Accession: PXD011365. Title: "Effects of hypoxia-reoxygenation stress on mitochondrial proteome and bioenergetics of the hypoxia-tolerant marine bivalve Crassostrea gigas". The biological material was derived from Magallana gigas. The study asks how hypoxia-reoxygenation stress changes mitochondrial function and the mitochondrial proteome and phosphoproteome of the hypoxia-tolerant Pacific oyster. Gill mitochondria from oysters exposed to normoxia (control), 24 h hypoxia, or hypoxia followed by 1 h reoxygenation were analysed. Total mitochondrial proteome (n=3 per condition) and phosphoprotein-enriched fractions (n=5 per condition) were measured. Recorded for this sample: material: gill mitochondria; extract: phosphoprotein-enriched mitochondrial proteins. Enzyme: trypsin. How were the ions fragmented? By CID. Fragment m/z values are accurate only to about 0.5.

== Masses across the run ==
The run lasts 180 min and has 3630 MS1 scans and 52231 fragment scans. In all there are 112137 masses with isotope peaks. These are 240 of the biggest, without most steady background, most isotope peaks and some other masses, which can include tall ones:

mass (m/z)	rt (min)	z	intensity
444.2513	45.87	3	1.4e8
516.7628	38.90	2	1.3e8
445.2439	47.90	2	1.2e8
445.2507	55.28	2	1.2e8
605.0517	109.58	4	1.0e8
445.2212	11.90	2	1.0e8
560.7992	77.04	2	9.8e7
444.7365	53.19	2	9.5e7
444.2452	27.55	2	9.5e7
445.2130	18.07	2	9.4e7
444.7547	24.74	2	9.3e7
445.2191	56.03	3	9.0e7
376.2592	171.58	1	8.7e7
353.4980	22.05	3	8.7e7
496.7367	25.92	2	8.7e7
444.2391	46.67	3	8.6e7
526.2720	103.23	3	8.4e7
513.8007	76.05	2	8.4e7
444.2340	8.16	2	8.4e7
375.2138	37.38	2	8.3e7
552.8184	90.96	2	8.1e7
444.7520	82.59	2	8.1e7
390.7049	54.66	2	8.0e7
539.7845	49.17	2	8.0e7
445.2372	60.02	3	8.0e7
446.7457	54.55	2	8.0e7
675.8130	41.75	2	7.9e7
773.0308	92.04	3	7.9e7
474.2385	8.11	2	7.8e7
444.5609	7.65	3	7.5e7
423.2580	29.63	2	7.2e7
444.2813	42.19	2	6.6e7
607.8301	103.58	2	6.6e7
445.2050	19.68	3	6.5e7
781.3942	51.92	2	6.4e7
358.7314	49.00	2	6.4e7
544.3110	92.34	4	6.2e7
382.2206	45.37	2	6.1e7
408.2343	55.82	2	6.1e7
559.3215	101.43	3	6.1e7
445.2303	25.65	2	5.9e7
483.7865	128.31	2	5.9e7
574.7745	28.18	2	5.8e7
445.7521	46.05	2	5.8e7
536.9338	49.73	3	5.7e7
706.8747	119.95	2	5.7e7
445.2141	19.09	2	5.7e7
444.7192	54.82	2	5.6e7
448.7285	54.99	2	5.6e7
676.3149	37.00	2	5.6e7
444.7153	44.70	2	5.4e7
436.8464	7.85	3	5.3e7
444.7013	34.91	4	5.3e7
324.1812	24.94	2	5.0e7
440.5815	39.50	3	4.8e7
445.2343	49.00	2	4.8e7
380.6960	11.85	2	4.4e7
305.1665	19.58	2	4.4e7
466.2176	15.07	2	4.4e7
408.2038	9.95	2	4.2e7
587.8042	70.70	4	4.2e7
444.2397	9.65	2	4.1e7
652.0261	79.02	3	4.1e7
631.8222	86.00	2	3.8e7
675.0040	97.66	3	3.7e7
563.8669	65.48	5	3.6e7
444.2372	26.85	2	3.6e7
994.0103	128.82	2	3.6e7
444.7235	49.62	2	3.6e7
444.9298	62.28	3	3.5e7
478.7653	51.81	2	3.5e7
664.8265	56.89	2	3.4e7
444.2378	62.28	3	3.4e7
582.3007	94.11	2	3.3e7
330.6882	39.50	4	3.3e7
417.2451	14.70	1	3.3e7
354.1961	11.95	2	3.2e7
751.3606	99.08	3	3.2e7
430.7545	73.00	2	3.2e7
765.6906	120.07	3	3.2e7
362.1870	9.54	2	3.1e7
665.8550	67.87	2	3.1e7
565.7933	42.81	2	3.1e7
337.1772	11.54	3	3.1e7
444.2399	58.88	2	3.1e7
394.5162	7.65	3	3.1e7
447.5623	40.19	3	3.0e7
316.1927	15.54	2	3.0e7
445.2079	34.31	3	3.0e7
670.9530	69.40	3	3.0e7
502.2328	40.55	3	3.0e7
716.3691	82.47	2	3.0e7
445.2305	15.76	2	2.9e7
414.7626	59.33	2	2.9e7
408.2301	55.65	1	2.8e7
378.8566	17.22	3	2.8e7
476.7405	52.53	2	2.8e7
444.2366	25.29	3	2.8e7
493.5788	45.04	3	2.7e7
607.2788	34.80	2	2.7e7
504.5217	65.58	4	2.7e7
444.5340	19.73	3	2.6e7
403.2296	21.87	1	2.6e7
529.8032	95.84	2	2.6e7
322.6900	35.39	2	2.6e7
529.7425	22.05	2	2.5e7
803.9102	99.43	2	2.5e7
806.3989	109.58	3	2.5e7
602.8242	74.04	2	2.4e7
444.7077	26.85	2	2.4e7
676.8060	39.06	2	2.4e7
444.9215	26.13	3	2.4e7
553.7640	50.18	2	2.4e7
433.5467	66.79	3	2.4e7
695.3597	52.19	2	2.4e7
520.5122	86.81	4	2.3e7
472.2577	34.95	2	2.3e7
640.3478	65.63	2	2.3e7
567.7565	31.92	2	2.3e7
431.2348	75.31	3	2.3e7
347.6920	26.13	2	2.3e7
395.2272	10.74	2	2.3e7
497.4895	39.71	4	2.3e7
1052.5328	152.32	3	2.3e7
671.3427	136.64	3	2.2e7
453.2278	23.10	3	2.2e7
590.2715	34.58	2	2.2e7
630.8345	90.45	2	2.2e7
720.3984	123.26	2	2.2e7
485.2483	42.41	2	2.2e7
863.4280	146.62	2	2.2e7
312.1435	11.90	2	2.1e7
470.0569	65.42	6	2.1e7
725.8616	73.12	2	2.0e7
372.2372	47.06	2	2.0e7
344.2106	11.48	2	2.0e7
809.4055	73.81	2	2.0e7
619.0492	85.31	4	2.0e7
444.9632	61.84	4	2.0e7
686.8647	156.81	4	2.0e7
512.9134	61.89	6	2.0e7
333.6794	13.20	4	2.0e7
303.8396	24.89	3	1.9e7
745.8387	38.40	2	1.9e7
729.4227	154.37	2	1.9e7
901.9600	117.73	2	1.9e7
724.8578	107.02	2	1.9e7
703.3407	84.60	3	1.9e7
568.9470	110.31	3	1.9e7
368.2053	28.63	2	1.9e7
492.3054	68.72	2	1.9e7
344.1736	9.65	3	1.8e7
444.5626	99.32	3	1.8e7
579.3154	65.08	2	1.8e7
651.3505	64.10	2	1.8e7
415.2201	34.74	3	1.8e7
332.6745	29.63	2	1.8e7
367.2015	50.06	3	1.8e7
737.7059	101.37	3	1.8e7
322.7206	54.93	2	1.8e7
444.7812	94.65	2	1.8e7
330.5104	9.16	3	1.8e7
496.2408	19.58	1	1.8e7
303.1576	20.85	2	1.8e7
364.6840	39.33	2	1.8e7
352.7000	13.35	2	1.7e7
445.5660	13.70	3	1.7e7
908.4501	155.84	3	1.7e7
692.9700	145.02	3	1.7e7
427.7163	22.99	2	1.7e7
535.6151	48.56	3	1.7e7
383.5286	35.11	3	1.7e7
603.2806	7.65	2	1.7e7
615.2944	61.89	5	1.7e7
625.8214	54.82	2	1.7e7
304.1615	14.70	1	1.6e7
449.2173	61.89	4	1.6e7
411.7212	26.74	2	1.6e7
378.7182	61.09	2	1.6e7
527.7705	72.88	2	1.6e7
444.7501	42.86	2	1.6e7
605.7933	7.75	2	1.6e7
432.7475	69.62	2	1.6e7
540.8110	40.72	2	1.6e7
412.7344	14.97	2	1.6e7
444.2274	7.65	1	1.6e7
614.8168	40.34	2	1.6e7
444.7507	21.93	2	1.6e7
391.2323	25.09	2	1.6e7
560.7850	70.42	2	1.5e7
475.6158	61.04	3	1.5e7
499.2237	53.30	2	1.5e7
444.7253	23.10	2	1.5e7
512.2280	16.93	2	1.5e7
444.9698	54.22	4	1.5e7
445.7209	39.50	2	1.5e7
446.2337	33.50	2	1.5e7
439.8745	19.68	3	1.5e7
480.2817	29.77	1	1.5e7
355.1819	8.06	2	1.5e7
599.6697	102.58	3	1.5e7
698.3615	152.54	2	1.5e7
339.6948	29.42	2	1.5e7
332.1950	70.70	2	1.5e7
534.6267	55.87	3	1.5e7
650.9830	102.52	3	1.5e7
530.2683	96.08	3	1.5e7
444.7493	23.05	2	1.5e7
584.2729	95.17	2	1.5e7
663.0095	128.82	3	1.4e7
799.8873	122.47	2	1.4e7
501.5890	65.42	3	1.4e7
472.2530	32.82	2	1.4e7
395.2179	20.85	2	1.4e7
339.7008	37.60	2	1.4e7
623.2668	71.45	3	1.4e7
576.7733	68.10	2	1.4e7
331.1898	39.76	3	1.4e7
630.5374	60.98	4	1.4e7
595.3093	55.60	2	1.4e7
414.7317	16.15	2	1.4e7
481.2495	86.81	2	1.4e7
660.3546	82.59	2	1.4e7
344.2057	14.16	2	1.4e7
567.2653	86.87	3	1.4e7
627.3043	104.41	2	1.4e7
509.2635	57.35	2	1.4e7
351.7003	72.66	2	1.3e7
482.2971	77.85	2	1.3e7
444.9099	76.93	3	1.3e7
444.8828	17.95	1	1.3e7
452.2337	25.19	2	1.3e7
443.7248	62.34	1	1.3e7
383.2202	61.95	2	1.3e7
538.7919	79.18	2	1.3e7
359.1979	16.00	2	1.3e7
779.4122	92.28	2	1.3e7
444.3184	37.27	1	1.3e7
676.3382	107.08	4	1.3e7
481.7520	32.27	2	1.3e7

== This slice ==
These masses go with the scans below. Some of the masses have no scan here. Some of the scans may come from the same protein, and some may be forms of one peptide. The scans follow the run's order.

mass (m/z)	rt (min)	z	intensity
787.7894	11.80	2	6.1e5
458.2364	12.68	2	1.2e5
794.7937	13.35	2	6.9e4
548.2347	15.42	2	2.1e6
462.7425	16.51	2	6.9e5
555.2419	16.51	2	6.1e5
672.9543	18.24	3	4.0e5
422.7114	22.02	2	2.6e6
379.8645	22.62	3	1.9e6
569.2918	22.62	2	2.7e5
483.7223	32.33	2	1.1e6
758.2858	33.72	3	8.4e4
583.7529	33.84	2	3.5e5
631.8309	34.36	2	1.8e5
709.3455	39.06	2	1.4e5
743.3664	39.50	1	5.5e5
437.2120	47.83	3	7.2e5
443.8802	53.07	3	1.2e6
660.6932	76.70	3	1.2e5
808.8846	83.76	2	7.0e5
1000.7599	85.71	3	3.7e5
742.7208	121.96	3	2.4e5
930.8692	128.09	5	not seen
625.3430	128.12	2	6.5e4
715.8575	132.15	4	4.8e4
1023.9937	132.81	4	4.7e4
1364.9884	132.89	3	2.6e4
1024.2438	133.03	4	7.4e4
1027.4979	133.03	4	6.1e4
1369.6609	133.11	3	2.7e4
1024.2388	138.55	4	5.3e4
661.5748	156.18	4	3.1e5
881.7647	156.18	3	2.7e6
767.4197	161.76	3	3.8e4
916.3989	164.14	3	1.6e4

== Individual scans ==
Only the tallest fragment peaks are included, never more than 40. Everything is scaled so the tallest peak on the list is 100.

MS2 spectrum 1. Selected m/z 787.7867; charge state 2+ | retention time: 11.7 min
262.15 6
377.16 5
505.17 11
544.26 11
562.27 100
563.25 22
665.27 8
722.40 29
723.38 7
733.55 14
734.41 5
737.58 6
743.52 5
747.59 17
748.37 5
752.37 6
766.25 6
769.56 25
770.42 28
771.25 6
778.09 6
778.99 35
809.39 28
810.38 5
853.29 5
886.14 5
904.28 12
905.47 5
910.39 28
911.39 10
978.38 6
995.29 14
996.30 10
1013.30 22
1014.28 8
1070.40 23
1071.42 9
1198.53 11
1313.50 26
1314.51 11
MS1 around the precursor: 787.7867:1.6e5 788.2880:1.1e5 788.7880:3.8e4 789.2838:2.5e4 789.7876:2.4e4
Assigned peaks: 262.15 is b2; 377.16 is b3; 505.17 is b4; 544.26 is y5-H2O; 562.27 is y5; 563.25 is y5 13C; 665.27 is b5; 722.40 is y6; 723.38 is y6 13C; 766.25 is b6; 778.99 is parent-H2O++; 809.39 is y7; 810.38 is y7 13C; 853.29 is b7; 910.39 is y8; 911.39 is y8 13C; 995.29 is b8-H2O; 1013.30 is b8; 1014.28 is b8 13C; 1070.40 is y9; 1071.42 is y9 13C; 1198.53 is y10; 1313.50 is y11; 1314.51 is y11 13C
Peptide matches: {"TC[+57.0215]DQC[+57.0215]TSC[+57.0215]PGTC[+57.0215]K": "firm"}
Source protein: Integrin beta (A0A8W8MKN3, Magallana gigas)

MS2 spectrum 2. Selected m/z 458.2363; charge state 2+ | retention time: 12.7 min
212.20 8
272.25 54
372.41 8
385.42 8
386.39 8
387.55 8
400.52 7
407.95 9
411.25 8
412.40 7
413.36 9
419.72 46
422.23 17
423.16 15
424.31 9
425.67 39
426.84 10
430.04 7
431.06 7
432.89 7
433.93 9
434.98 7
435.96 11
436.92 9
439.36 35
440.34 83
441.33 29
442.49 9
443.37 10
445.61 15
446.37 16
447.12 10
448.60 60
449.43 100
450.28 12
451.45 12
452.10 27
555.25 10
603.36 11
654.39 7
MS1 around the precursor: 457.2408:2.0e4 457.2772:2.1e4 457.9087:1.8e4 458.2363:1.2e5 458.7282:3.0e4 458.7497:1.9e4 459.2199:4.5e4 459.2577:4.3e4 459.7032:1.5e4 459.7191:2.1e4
Assigned peaks: none made
Peptide matches: none found

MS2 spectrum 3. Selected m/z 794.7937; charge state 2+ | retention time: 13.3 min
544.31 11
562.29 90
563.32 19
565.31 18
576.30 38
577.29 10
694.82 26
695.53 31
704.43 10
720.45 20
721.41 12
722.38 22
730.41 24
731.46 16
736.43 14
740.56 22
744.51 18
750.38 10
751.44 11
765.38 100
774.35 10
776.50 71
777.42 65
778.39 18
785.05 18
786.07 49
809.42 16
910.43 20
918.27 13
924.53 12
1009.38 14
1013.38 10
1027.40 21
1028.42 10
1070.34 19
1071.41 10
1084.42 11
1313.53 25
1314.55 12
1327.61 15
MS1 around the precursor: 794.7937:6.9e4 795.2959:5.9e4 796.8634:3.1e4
Against scan 1, this peptide measures about 14.01 Da heavier. The peaks in common include scan 1's y5, y6, y7, y8, y9 and y11. Moved by the same mass: scan 1's b8 to 1027.40.
Assigned peaks: 544.31 is y5-H2O; 562.29 is y5; 563.32 is y5 13C; 722.38 is y6; 744.51 is y12++; 786.07 is parent-H2O++; 809.42 is y7; 910.43 is y8; 1009.38 is b8-H2O; 1027.40 is b8; 1028.42 is b8 13C; 1070.34 is y9; 1071.41 is y9 13C; 1313.53 is y11; 1314.55 is y11 13C
Peptide matches: {"TC[+71.0371]DQC[+57.0215]TSC[+57.0215]PGTC[+57.0215]K": "good"}
Source protein: Integrin beta (A0A8W8MKN3, Magallana gigas)

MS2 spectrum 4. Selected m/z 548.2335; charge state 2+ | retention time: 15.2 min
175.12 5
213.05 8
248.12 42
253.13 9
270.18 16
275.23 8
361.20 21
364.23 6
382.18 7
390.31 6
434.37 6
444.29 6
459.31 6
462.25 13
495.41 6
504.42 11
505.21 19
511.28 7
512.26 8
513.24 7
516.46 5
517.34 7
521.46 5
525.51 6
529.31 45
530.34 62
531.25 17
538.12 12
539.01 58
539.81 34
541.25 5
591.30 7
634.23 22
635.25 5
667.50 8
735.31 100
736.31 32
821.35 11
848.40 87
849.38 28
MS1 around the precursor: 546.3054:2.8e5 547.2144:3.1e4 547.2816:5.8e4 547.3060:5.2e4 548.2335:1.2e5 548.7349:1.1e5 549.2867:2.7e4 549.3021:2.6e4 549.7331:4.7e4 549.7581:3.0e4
Assigned peaks: 248.12 is b2; 253.13 is y4++; 275.23 is y2; 361.20 is b3; 390.31 is y3; 444.29 is b4-H2O; 462.25 is b4; 505.21 is y4; 539.01 is parent-H2O++; 591.30 is b5; 634.23 is y5; 635.25 is y5 13C; 735.31 is y6; 736.31 is y6 13C; 821.35 is b7; 848.40 is y7; 849.38 is y7 13C
Peptide matches: {"SC[+57.0215]ITEDDQK": "firm"}
Source protein: Integrin beta (A0A8W8MKN3, Magallana gigas)

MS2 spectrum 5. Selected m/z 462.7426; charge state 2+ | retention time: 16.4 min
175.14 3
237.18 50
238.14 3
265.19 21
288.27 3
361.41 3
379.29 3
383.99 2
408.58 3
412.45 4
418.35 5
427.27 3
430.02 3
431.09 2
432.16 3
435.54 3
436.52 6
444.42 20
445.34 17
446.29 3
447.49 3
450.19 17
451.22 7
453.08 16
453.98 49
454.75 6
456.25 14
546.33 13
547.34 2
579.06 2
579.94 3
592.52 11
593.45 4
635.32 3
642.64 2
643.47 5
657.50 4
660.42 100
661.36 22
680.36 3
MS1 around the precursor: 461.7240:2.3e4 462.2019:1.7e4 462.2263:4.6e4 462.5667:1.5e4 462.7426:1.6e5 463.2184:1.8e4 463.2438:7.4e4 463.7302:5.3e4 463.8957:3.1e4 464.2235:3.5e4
Assigned peaks: 237.18 is a2; 265.19 is b2; 361.41 is y3; 379.29 is b3; 418.35 is b4-H2O; 453.98 is parent-H2O++; 546.33 is y5; 643.47 is y6-NH3; 660.42 is y6; 661.36 is y6 13C
Peptide matches: {"TYNGQTLK": "firm"}
Source protein: Tetraspanin (A0A8W8I6C4, Magallana gigas)

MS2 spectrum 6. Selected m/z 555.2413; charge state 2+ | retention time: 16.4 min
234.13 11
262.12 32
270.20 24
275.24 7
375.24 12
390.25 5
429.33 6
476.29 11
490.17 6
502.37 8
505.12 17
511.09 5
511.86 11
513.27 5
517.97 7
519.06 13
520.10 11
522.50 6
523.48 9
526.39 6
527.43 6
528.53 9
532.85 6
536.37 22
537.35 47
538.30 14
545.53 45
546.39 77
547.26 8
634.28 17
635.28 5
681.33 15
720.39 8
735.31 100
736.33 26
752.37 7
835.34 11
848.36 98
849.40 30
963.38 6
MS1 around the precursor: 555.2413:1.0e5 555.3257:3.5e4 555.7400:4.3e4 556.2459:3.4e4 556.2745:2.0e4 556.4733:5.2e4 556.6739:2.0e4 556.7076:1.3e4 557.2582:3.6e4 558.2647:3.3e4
Compared with scan 4, this peptide measures about 14.02 Da heavier. The peaks in common include scan 4's y2, y3, y4, y5, y6 and y7. Moved by the same mass: scan 4's b2 to 262.12, b3 to 375.24, b4 to 476.29, b7 to 835.34.
Assigned peaks: 234.13 is a2; 262.12 is b2; 275.24 is y2; 375.24 is b3; 390.25 is y3; 476.29 is b4; 505.12 is y4; 511.86 is y8++; 546.39 is parent-H2O++; 634.28 is y5; 635.28 is y5 13C; 720.39 is b6; 735.31 is y6; 736.33 is y6 13C; 835.34 is b7; 848.36 is y7; 849.40 is y7 13C; 963.38 is b8
Peptide matches: {"SC[+71.0371]ITEDDQK": "good"}
Source protein: Integrin beta (A0A8W8MKN3, Magallana gigas)

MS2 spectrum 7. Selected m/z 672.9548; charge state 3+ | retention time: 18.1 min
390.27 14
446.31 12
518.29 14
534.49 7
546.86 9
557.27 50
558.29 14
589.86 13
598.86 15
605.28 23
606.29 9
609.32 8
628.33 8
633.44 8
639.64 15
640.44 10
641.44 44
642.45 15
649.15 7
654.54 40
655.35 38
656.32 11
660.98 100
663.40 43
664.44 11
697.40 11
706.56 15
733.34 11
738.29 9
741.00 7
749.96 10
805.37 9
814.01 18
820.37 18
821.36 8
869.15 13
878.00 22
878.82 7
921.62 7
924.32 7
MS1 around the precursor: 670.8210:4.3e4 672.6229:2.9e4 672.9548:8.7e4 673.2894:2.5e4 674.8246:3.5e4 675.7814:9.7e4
Assigned peaks: 390.27 is y4; 518.29 is y5; 546.86 is y11++; 589.86 is b12-H2O++; 598.86 is b12++; 605.28 is y6; 606.29 is y6 13C; 633.44 is b13-H2O++; 639.64 is y13++; 697.40 is b14-H2O++; 706.56 is b14++; 733.34 is y7; 738.29 is b7; 741.00 is b15-H2O++; 749.96 is b15++; 814.01 is b16++; 820.37 is y8; 821.36 is y8 13C; 878.00 is b18++; 921.62 is b19++; 924.32 is b9
Peptide matches: {"EHGAEDVGEGSQSQSQGASR as its M+1 isotope": "tentative", "EHGAEDVGEGSQ[+0.9840]SQSQGASR": "tentative", "EHGAEDVGEGSQSQ[+0.9840]SQGASR": "speculative"}
Source protein: NSFL1 cofactor p47 (A0A8W8NSN4, Magallana gigas)

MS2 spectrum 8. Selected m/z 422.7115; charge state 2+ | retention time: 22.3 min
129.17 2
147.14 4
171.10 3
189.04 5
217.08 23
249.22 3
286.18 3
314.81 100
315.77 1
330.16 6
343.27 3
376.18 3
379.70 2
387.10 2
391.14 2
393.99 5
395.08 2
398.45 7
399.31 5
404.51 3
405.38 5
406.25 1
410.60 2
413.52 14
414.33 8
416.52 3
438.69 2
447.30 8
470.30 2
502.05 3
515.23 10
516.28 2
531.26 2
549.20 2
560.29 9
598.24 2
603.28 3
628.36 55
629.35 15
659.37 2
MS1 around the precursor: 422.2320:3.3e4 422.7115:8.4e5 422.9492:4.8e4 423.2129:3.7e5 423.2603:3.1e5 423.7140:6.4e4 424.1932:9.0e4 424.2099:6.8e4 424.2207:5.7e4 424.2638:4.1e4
Assigned peaks: 189.04 is a2; 217.08 is b2; 314.81 is y6++; 330.16 is b3; 343.27 is y3; 387.10 is b4; 413.52 is parent-H2O++; 515.23 is y5; 516.28 is y5 13C; 628.36 is y6; 629.35 is y6 13C
Peptide matches: {"SELGDPAR": "good"}
Source protein: Transglutaminase-like domain-containing protein (A0A8W8JVG2, Magallana gigas)

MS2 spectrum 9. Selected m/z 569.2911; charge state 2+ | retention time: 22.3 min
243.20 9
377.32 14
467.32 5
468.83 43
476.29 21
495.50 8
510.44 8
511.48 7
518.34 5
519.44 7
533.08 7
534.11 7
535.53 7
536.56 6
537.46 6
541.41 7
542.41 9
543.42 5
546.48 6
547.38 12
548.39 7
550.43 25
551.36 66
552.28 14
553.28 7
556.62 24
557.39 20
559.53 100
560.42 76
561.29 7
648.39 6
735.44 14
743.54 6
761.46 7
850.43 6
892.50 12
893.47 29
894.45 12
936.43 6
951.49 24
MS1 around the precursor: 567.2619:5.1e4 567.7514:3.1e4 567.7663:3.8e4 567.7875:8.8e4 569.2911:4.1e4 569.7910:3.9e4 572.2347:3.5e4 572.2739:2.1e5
Assigned peaks: 377.32 is y3; 476.29 is y4; 547.38 is y5; 648.39 is y6; 735.44 is y7; 761.46 is b8; 951.49 is y9
Peptide matches: {"SVSESTAVTTR": "firm"}
Source protein: Uncharacterized protein (A0A8W8LTA7, Magallana gigas)

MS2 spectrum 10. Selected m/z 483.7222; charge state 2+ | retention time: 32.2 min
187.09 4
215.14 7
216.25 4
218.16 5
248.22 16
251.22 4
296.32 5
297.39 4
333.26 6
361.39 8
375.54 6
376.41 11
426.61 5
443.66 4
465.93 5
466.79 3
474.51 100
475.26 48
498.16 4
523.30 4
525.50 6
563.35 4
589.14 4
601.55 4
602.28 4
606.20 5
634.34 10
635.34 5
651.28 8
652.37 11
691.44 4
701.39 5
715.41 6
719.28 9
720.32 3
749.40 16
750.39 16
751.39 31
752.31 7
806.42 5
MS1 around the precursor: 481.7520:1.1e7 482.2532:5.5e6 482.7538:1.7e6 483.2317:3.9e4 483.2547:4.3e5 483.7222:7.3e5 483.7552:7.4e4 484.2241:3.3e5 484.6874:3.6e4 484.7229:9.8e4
Assigned peaks: 218.16 is b2; 248.22 is y2; 333.26 is b3; 361.39 is y3; 606.20 is b5; 634.34 is y5; 701.39 is b6-H2O; 719.28 is b6; 720.32 is b6 13C; 749.40 is y6; 806.42 is y7
Peptide matches: {"C[+57.0215]GDC[+57.0215]LITK": "firm"}
Source protein: Integrin beta (A0A8W8MKN3, Magallana gigas)

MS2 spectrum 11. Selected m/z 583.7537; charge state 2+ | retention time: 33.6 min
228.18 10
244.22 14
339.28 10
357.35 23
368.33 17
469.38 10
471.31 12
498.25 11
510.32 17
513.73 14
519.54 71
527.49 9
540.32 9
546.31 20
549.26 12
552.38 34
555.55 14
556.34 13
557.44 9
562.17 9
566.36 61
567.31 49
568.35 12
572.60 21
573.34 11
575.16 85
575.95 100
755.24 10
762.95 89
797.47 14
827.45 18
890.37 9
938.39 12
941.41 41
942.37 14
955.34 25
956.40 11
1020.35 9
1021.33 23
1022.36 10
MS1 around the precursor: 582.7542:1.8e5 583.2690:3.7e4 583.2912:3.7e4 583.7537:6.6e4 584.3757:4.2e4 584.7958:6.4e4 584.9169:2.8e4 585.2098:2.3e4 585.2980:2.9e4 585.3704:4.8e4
Assigned peaks: 469.38 is y8++; 519.54 is y4; 575.16 is parent-H2O++
Peptide matches: {"NDSSDEKLMQ": "good"}
Source protein: Integrin beta (A0A8W8MKN3, Magallana gigas)

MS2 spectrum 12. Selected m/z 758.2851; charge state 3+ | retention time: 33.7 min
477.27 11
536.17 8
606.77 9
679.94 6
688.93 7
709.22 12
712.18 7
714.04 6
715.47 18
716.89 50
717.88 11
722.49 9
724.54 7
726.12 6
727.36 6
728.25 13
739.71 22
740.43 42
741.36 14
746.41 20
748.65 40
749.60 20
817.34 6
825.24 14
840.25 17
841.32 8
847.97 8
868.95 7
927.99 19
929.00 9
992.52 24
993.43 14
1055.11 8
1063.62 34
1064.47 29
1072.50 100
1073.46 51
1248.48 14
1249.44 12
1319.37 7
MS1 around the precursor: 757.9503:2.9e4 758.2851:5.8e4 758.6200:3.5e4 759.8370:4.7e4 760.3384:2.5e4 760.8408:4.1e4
Assigned peaks: 536.17 is y4; 606.77 is y10++; 715.47 is b12-H2O++ or y17+++; 716.89 is y12++; 724.54 is b12++; 825.24 is y6; 840.25 is b6; 841.32 is b6 13C; 847.97 is y14++; 868.95 is b14++; 927.99 is y15++; 992.52 is y16++; 1063.62 is b17++; 1072.50 is y17++; 1319.37 is b11
Peptide matches: {"KC[+57.0215]EC[+57.0215]FDGYSGDKC[+57.0215]EC[+57.0215]NDK as its M+1 isotope": "firm"}
Source protein: Integrin beta (A0A8W8MKN3, Magallana gigas)

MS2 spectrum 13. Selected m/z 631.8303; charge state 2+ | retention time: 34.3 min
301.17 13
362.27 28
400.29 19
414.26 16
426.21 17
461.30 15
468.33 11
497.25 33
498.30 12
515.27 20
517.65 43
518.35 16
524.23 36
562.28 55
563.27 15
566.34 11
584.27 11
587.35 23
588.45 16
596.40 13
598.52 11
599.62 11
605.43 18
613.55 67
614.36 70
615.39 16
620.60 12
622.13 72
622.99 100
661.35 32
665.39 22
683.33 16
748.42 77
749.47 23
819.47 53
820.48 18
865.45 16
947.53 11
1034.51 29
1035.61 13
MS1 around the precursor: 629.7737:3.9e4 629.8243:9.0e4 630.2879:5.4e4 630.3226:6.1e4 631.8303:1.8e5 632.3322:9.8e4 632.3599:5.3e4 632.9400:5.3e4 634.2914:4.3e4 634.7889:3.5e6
Assigned peaks: 362.27 is y4; 426.21 is b4-H2O; 461.30 is y5; 497.25 is b5-H2O; 515.27 is b5; 517.65 is y11++; 562.28 is y6; 563.27 is y6 13C; 584.27 is b6-H2O; 622.99 is parent-H2O++; 661.35 is y7; 683.33 is b7-H2O; 748.42 is y8; 749.47 is y8 13C; 819.47 is y9; 820.48 is y9 13C; 947.53 is y10; 1034.51 is y11; 1035.61 is y11 13C
Peptide matches: {"EVSQASVTVTGGK": "firm"}
Source protein: SH3 domain-binding glutamic acid-rich-like protein (A0A8W8J2U6, Magallana gigas)

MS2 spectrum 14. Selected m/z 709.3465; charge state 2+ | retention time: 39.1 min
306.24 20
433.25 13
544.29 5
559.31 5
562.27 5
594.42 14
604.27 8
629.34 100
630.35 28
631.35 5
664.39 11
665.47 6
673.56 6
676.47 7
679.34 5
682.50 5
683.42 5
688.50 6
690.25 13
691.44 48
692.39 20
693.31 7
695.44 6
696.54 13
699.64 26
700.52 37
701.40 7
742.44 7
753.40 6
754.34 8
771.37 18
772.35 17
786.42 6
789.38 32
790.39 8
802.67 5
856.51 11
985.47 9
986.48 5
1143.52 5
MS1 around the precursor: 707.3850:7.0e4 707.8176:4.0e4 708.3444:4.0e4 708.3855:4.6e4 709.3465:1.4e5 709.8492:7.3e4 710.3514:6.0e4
Assigned peaks: 306.24 is y6-H2O++; 433.25 is y4 or b4; 544.29 is b5-H2O; 562.27 is b5; 594.42 is y11++; 629.34 is y6; 630.35 is y6 13C; 676.47 is b6; 700.52 is parent-H2O++; 742.44 is y7; 771.37 is b7-H2O; 789.38 is b7; 790.39 is b7 13C; 856.51 is y8; 985.47 is b9 or y9
Peptide matches: {"TETTENIPVSGNR": "firm"}
Source protein: BSD domain-containing protein 1 (CGI_10008950, K1QIZ4, Magallana gigas)

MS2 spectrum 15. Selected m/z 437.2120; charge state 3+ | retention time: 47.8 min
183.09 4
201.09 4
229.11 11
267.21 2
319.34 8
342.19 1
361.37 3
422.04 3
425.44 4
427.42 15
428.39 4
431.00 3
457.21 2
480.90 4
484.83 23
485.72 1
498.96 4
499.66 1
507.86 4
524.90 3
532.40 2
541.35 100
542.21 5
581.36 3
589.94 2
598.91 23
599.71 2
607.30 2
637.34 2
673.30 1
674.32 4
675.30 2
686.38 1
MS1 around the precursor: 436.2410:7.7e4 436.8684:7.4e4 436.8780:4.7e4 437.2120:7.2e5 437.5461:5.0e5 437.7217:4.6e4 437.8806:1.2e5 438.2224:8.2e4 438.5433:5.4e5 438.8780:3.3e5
Assigned peaks: none made
Peptide matches: no peptide assigned

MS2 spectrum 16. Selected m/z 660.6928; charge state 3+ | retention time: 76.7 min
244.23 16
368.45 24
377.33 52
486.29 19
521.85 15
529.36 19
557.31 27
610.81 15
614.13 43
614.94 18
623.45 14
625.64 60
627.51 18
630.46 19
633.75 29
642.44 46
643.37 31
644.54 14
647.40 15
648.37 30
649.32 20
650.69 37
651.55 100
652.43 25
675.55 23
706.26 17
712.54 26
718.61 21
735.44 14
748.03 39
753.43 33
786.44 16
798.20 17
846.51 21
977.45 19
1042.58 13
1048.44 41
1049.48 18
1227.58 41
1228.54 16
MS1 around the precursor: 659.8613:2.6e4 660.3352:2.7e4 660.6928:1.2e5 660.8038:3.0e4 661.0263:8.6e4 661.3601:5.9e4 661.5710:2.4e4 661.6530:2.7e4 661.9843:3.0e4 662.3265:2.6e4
Assigned peaks: 377.33 is y7++; 486.29 is y4; 557.31 is y5; 614.13 is b11++; 712.54 is b13++; 735.44 is y7-H2O; 748.03 is b14++; 753.43 is y7; 798.20 is b15++; 1227.58 is b11; 1228.54 is b11 13C
Peptide matches: {"ALVIEAEDKEEPVATPIR": "good"}
Source protein: BSD domain-containing protein 1 (CGI_10008950, K1QIZ4, Magallana gigas)

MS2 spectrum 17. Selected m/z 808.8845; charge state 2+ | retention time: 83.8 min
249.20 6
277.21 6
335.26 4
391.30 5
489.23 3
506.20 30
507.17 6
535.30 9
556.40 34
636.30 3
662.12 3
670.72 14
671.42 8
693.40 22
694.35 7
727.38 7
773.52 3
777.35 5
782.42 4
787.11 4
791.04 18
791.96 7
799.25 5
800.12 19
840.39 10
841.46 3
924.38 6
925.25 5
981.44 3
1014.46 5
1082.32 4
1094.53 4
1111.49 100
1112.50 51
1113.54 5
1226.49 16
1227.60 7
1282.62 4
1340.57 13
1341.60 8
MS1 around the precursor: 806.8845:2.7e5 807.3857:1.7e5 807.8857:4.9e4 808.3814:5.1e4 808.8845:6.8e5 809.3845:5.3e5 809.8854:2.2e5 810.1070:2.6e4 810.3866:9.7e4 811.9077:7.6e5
Assigned peaks: 249.20 is a2; 277.21 is b2; 335.26 is y3; 391.30 is b3; 489.23 is b4-NH3; 506.20 is b4; 507.17 is b4 13C; 535.30 is y5; 556.40 is y10++; 636.30 is y6; 670.72 is y12++; 693.40 is y7; 694.35 is y7 13C; 727.38 is y13++; 777.35 is b6; 800.12 is parent-H2O++; 840.39 is y8; 841.46 is y8 13C; 924.38 is b7; 981.44 is b8; 1014.46 is y9; 1082.32 is b9; 1094.53 is y10-NH3; 1111.49 is y10; 1112.50 is y10 13C; 1226.49 is y11; 1227.60 is y11 13C; 1282.62 is b11; 1340.57 is y12; 1341.60 is y12 13C
Peptide matches: {"YLNDPC[+71.0371]FGTSLSTK": "good"}
Source protein: Integrin beta (A0A8W8MKN3, Magallana gigas)

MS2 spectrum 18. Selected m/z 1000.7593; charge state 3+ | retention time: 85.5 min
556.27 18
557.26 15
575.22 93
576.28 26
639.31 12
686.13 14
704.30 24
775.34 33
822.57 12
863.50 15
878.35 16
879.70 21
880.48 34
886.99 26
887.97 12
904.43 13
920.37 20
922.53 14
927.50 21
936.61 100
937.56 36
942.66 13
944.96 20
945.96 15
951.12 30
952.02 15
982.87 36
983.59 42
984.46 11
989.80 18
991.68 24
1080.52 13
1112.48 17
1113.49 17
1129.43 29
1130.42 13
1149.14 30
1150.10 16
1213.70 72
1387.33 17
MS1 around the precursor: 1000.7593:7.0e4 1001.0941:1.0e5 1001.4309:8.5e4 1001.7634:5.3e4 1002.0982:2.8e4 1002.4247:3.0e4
Assigned peaks: 575.22 is y5; 576.28 is y5 13C; 704.30 is y6; 775.34 is y7; 879.70 is b14++; 904.43 is y8; 920.37 is b8; 927.50 is b15-H2O++; 936.61 is b15++; 1080.52 is b9; 1112.48 is y10-NH3; 1129.43 is y10; 1130.42 is y10 13C; 1149.14 is b19++; 1213.70 is b20++; 1387.33 is y23++
Peptide matches: {"VQVDIEHVC[+57.0215]DC[+57.0215]DC[+57.0215]QLQPEAEPDSEK": "good"}
Source protein: Integrin beta (A0A8W8MKN3, Magallana gigas)

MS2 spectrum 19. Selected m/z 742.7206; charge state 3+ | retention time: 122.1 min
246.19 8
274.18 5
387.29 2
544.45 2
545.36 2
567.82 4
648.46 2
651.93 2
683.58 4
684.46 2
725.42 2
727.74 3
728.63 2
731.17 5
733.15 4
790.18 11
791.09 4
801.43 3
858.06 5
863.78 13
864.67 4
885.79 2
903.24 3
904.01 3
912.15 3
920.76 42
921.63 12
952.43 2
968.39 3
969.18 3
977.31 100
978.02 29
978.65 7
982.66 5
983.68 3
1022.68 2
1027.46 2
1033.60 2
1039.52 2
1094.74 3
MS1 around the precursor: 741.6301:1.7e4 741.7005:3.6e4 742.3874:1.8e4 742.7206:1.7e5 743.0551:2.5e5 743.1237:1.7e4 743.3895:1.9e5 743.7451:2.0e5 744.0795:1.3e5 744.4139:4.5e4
Assigned peaks: 246.19 is y2; 274.18 is b2; 387.29 is b3; 544.45 is y10++; 648.46 is b5; 727.74 is b12++; 733.15 is y13++; 790.18 is y14++; 863.78 is y15++; 920.76 is y16++; 977.31 is y17++; 1033.60 is y18++
Peptide matches: {"C[+57.0215]IINFNVYDSDIGKEVIVK": "firm"}
Source protein: Integrin beta (A0A8W8MKN3, Magallana gigas)

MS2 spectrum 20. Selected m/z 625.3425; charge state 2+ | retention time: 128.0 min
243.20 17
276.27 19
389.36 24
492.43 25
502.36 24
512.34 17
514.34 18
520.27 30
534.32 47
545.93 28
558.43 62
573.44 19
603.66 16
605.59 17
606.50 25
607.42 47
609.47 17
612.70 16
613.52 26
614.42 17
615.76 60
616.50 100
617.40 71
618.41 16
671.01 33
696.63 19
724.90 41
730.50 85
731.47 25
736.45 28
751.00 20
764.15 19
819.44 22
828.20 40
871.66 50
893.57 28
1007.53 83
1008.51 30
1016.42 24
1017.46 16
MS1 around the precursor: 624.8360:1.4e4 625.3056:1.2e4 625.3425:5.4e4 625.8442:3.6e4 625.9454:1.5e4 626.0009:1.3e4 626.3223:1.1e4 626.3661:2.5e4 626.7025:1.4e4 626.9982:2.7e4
Assigned peaks: 243.20 is b2; 276.27 is y2; 389.36 is y3; 502.36 is y4; 520.27 is b4; 616.50 is parent-H2O++; 617.40 is y5; 618.41 is y5 13C; 730.50 is y6; 731.47 is y6 13C; 893.57 is y7; 1007.53 is y8; 1008.51 is y8 13C
Peptide matches: {"LENYLDLLTR": "firm"}
Source protein: Uncharacterized protein (A0A8W8LTA7, Magallana gigas)

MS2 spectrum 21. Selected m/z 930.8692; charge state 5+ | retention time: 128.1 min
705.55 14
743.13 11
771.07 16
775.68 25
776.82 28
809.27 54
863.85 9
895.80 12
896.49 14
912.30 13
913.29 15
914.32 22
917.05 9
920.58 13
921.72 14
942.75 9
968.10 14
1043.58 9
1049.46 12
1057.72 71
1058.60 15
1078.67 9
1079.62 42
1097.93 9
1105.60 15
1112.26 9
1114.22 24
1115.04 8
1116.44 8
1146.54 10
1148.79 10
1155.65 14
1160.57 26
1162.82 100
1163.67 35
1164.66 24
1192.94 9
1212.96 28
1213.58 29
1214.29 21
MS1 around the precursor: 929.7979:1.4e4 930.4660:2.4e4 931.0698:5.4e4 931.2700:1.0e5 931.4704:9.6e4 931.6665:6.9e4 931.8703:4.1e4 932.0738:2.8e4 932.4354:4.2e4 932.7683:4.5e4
Assigned peaks: none made
Peptide matches: unknown

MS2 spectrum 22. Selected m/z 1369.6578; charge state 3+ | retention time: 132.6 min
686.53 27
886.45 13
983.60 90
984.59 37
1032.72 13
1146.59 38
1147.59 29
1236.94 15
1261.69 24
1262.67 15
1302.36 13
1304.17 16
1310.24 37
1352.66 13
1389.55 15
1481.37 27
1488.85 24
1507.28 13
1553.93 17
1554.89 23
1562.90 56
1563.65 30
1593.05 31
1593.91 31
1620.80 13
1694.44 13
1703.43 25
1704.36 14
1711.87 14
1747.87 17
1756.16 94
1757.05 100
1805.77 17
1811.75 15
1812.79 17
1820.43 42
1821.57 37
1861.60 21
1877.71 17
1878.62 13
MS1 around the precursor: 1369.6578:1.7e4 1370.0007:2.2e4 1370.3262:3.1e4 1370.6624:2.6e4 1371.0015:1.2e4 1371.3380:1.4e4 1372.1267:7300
Assigned peaks: 686.53 is y6; 886.45 is y8; 983.60 is y9; 984.59 is y9 13C; 1032.72 is y18-H2O++; 1146.59 is y10; 1147.59 is y10 13C; 1236.94 is b23-H2O++ or b23-NH3++; 1261.69 is y11; 1262.67 is y11 13C; 1310.24 is b24++; 1389.55 is y12; 1481.37 is b27++; 1488.85 is y13; 1553.93 is b28-H2O++; 1562.90 is b28++; 1593.05 is y28++; 1756.16 is y31++; 1805.77 is b17; 1820.43 is y32++
Peptide matches: {"LAGILEPNDGTC[+57.0215]HLNGE[+14.0157]GYYTEAEVQDYPSIGQIIQK": "speculative", "LAGILEPNDGTC[+57.0215]HLNGEGYYTE[+14.0157]AEVQDYPSIGQIIQK": "speculative", "LAGILEPNDGTC[+57.0215]HLNGEGYYTEAE[+14.0157]VQDYPSIGQIIQK": "speculative", "LAGILEPND[+14.0157]GTC[+57.0215]HLNGEGYYTEAEVQDYPSIGQIIQK": "speculative"}
Source protein: Integrin beta (A0A8W8MKN3, Magallana gigas), if the peptide is right

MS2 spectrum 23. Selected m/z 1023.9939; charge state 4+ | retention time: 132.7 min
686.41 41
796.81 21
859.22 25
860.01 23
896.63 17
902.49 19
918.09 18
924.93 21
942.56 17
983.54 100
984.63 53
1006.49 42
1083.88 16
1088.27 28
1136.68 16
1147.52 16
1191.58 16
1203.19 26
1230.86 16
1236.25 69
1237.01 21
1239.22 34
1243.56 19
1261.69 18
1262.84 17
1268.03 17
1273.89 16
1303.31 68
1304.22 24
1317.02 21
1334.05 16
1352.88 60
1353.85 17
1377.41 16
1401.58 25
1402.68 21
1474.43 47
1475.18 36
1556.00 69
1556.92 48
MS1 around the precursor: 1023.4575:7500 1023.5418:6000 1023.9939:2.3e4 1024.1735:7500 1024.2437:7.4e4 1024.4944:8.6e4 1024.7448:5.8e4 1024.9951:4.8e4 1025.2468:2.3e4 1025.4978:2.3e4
Assigned peaks: 686.41 is y6; 896.63 is b17++; 924.93 is b18++; 983.54 is y9; 984.63 is y9 13C; 1006.49 is b19++; 1088.27 is b20++; 1203.19 is b22++; 1261.69 is y11; 1262.84 is y11 13C; 1303.31 is b24++; 1352.88 is b25++; 1474.43 is b27++; 1556.00 is b28++
Peptide matches: {"LAGILEPNDGTC[+57.0215]HLNGEGYYTEAEVQDYPSIGQIIQK": "good"}
Source protein: Integrin beta (A0A8W8MKN3, Magallana gigas)

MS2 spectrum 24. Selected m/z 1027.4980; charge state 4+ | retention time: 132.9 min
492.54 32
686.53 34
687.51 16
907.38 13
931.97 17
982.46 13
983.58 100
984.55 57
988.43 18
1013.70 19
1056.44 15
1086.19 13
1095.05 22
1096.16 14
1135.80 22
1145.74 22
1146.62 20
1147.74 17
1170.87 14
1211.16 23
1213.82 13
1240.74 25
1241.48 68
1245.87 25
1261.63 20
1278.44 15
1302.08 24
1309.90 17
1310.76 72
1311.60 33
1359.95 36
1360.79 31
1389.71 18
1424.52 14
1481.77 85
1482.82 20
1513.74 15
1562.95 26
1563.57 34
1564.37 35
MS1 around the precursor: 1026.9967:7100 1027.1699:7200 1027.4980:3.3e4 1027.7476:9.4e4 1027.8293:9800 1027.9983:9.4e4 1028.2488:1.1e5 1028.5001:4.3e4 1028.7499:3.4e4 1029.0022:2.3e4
Assigned peaks: 492.54 is y9++; 686.53 is y6; 687.51 is y6 13C; 931.97 is b18++; 983.58 is y9; 984.55 is y9 13C; 1013.70 is b19++; 1086.19 is b20-H2O++; 1095.05 is b20++; 1145.74 is b21++; 1170.87 is y31+++; 1245.87 is b23++ or y33-H2O+++; 1261.63 is y11; 1309.90 is b24++; 1359.95 is b25++; 1389.71 is y12; 1562.95 is b28++
Peptide matches: {"LAGILEPND[+14.0157]GTC[+57.0215]HLNGEGYYTEAEVQDYPSIGQIIQK": "speculative", "LAGILEPNDGTC[+57.0215]HLNGE[+14.0157]GYYTEAEVQDYPSIGQIIQK": "speculative", "LAGILE[+14.0157]PNDGTC[+57.0215]HLNGEGYYTEAEVQDYPSIGQIIQK": "speculative"}
Source protein: Integrin beta (A0A8W8MKN3, Magallana gigas), if the peptide is right

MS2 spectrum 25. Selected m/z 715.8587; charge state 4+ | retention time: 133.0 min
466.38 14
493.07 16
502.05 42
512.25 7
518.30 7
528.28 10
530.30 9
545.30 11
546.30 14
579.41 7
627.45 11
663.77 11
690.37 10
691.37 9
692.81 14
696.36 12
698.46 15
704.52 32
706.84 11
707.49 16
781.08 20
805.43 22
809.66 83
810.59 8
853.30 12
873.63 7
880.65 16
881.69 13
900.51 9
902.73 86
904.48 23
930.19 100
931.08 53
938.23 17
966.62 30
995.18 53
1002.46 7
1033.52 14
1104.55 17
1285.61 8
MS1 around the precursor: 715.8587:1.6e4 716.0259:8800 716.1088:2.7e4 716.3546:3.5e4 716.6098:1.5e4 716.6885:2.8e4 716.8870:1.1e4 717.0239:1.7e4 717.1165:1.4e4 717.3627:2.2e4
Assigned peaks: none made
Peptide matches: no reliable match

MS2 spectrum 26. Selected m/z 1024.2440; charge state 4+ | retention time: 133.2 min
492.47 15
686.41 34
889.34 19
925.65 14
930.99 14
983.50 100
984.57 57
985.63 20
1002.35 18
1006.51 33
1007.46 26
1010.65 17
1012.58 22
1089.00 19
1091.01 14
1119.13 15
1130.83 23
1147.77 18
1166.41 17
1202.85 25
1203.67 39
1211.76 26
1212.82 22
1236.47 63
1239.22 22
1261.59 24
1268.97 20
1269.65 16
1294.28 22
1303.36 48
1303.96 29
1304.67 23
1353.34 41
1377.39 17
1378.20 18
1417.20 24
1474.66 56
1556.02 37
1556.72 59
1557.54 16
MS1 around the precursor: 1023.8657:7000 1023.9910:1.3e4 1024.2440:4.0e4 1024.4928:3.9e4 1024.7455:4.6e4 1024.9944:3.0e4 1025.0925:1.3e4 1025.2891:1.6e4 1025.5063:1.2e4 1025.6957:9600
Assigned peaks: 492.47 is y9++; 686.41 is y6; 925.65 is b18++; 983.50 is y9; 984.57 is y9 13C; 1203.67 is b22++; 1239.22 is b23++; 1261.59 is y11; 1303.36 is b24++; 1353.34 is b25++; 1417.20 is b26++; 1474.66 is b27++; 1556.02 is b28++
Peptide matches: {"LAGILEPNDGTC[+57.0215]HLN[+0.9840]GEGYYTEAEVQDYPSIGQIIQK": "tentative", "LAGILEPNDGTC[+57.0215]HLNGEGYYTEAEVQDYPSIGQIIQK as its M+1 isotope": "speculative", "LAGILEPN[+0.9840]DGTC[+57.0215]HLNGEGYYTEAEVQDYPSIGQIIQK": "speculative"}
Source protein: Integrin beta (A0A8W8MKN3, Magallana gigas), if the peptide is right

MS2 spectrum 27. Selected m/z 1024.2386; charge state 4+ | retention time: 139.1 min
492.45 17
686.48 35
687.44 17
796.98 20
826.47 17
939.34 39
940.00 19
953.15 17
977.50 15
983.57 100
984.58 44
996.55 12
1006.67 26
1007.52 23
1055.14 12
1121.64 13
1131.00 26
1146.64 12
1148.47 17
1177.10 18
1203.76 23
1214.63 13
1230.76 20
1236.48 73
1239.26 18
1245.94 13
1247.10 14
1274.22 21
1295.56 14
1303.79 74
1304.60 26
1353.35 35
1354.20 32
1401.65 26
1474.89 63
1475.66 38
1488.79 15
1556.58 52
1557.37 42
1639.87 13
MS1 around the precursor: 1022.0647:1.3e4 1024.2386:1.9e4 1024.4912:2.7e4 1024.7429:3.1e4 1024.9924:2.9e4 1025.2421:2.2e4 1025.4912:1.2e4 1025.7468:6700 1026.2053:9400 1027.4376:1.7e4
Relative to scan 23, this peptide measures about 0.98 Da heavier. Recurring here: scan 23's b24++, b25++, b27++, y6 and y9.
Assigned peaks: 492.45 is y9++; 686.48 is y6; 687.44 is y6 13C; 983.57 is y9; 984.58 is y9 13C; 1146.64 is y10; 1203.76 is b22++; 1239.26 is b23++; 1303.79 is b24++; 1353.35 is b25++; 1474.89 is b27++; 1488.79 is y13; 1556.58 is b28++
Peptide matches: {"LAGILEPNDGTC[+57.0215]HLN[+0.9840]GEGYYTEAEVQDYPSIGQIIQK": "fair", "LAGILEPN[+0.9840]DGTC[+57.0215]HLNGEGYYTEAEVQDYPSIGQIIQK": "speculative"}
Source protein: Integrin beta (A0A8W8MKN3, Magallana gigas)

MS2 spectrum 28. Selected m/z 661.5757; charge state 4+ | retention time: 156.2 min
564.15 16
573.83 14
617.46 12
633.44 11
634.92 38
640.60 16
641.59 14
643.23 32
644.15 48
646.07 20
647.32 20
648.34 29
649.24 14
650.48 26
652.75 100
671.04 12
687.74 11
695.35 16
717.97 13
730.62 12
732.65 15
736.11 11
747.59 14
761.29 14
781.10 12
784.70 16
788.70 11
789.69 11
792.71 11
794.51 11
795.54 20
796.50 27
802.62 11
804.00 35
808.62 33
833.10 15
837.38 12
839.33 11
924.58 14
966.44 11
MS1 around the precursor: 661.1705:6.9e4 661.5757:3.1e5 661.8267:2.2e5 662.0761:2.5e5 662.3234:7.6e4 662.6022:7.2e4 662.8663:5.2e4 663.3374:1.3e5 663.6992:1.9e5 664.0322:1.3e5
Assigned peaks: 650.48 is b6; 695.35 is y6; 747.59 is b14++; 796.50 is y7; 804.00 is b15++; 924.58 is y8 or b17++
Peptide matches: {"TTANFDKPEGLFDGLLQTMVC[+57.0215]GTK": "good"}
Source protein: Integrin beta (A0A8W8MKN3, Magallana gigas)

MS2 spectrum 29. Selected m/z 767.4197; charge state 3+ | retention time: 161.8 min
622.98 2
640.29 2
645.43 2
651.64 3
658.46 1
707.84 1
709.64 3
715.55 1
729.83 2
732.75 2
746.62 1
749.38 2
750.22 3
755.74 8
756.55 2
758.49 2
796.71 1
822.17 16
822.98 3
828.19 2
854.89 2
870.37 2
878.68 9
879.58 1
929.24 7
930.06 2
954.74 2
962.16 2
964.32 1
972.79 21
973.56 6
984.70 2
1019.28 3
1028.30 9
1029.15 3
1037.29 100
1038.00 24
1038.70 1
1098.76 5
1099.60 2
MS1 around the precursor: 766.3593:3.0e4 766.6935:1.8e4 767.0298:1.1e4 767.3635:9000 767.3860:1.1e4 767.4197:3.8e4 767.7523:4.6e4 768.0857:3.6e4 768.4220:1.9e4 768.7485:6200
Assigned peaks: 622.98 is y11++; 651.64 is y12++; 822.17 is y15++; 878.68 is y16++; 929.24 is y17++; 972.79 is y18++; 1028.30 is b19++ or y19-H2O++; 1037.29 is y19++
Peptide matches: {"NIESTIVELGGIFTQLAHMVK": "good"}
Source protein: Syntaxin-5 (CGI_10010550, K1QBE2, Magallana gigas)

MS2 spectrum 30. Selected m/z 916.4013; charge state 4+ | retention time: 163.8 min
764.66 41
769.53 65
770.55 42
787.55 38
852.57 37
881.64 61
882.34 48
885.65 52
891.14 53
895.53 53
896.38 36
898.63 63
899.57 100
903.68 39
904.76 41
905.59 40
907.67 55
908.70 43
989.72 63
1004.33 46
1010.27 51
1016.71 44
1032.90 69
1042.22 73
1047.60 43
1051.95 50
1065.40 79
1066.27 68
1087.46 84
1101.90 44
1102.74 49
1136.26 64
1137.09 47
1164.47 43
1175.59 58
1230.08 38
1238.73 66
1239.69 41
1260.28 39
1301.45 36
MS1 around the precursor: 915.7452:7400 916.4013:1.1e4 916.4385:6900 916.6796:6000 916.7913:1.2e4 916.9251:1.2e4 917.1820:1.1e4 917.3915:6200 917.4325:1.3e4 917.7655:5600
Assigned peaks: none made
Peptide matches: no confident match

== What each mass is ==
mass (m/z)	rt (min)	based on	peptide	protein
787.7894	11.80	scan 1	TC[+57.0215]DQC[+57.0215]TSC[+57.0215]PGTC[+57.0215]K	Integrin beta (A0A8W8MKN3)
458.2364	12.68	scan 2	unassigned	-
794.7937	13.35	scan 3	TC[+71.0371]DQC[+57.0215]TSC[+57.0215]PGTC[+57.0215]K	Integrin beta (A0A8W8MKN3)
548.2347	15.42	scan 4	SC[+57.0215]ITEDDQK	Integrin beta (A0A8W8MKN3)
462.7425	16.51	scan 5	TYNGQTLK	Tetraspanin (A0A8W8I6C4)
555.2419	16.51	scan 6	SC[+71.0371]ITEDDQK	Integrin beta (A0A8W8MKN3)
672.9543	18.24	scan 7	EHGAEDVGEGSQSQSQGASR as its M+1 isotope (modification uncertain)	NSFL1 cofactor p47 (A0A8W8NSN4)
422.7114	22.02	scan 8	SELGDPAR	Transglutaminase-like domain-containing protein (A0A8W8JVG2)
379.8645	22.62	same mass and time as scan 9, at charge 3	SVSESTAVTTR	Uncharacterized protein (A0A8W8LTA7)
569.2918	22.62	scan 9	SVSESTAVTTR	Uncharacterized protein (A0A8W8LTA7)
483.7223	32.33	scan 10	C[+57.0215]GDC[+57.0215]LITK	Integrin beta (A0A8W8MKN3)
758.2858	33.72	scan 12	KC[+57.0215]EC[+57.0215]FDGYSGDKC[+57.0215]EC[+57.0215]NDK as its M+1 isotope	Integrin beta (A0A8W8MKN3)
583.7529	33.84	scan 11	NDSSDEKLMQ	Integrin beta (A0A8W8MKN3)
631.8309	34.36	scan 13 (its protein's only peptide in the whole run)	EVSQASVTVTGGK	SH3 domain-binding glutamic acid-rich-like protein (A0A8W8J2U6) (rests on one peptide)
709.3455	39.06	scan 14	TETTENIPVSGNR	BSD domain-containing protein 1 (K1QIZ4)
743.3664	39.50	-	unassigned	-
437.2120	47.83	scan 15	unassigned	-
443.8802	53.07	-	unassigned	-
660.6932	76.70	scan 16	ALVIEAEDKEEPVATPIR	BSD domain-containing protein 1 (K1QIZ4)
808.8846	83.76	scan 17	YLNDPC[+71.0371]FGTSLSTK	Integrin beta (A0A8W8MKN3)
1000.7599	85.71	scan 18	VQVDIEHVC[+57.0215]DC[+57.0215]DC[+57.0215]QLQPEAEPDSEK	Integrin beta (A0A8W8MKN3)
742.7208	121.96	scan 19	C[+57.0215]IINFNVYDSDIGKEVIVK	Integrin beta (A0A8W8MKN3)
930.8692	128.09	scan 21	unassigned	-
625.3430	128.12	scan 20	LENYLDLLTR	Uncharacterized protein (A0A8W8LTA7)
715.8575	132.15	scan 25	unassigned	-
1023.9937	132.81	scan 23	LAGILEPNDGTC[+57.0215]HLNGEGYYTEAEVQDYPSIGQIIQK	Integrin beta (A0A8W8MKN3)
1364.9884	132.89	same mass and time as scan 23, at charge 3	LAGILEPNDGTC[+57.0215]HLNGEGYYTEAEVQDYPSIGQIIQK	Integrin beta (A0A8W8MKN3)
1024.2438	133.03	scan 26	LAGILEPNDGTC[+57.0215]HLN[+0.9840]GEGYYTEAEVQDYPSIGQIIQK (only a guess)	Integrin beta (A0A8W8MKN3), if the peptide is right
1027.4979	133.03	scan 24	LAGILEPND[+14.0157]GTC[+57.0215]HLNGEGYYTEAEVQDYPSIGQIIQK (only a guess)	Integrin beta (A0A8W8MKN3), if the peptide is right
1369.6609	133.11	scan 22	LAGILEPNDGTC[+57.0215]HLNGE[+14.0157]GYYTEAEVQDYPSIGQIIQK (only a guess)	Integrin beta (A0A8W8MKN3), if the peptide is right
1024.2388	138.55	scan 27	LAGILEPNDGTC[+57.0215]HLN[+0.9840]GEGYYTEAEVQDYPSIGQIIQK (site uncertain)	Integrin beta (A0A8W8MKN3)
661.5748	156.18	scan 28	TTANFDKPEGLFDGLLQTMVC[+57.0215]GTK	Integrin beta (A0A8W8MKN3)
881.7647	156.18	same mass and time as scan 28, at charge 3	TTANFDKPEGLFDGLLQTMVC[+57.0215]GTK	Integrin beta (A0A8W8MKN3)
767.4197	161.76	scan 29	NIESTIVELGGIFTQLAHMVK	Syntaxin-5 (K1QBE2)
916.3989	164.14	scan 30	unassigned	-

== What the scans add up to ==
- Scans 1, 3, 4, 6, 10, 11, 12, 17, 18, 19, 23, 27 and 28: 10 peptides of Integrin beta (A0A8W8MKN3, Magallana gigas). These scans cover residues 30-37, 183-196, 225-248, 275-311, 452-476, 528-545, 617-629, 679-706 and 790-799 of its 799 residues. Scans 22, 24 and 26 may belong here too.
- Scans 9 and 20: 2 peptides of Uncharacterized protein (A0A8W8LTA7, Magallana gigas). These scans cover residues 686-696 and 2222-2231 of its 3026 residues.
- Scans 14 and 16: 2 peptides of BSD domain-containing protein 1 (CGI_10008950, K1QIZ4, Magallana gigas). These scans cover residues 98-115 and 259-271 of its 455 residues.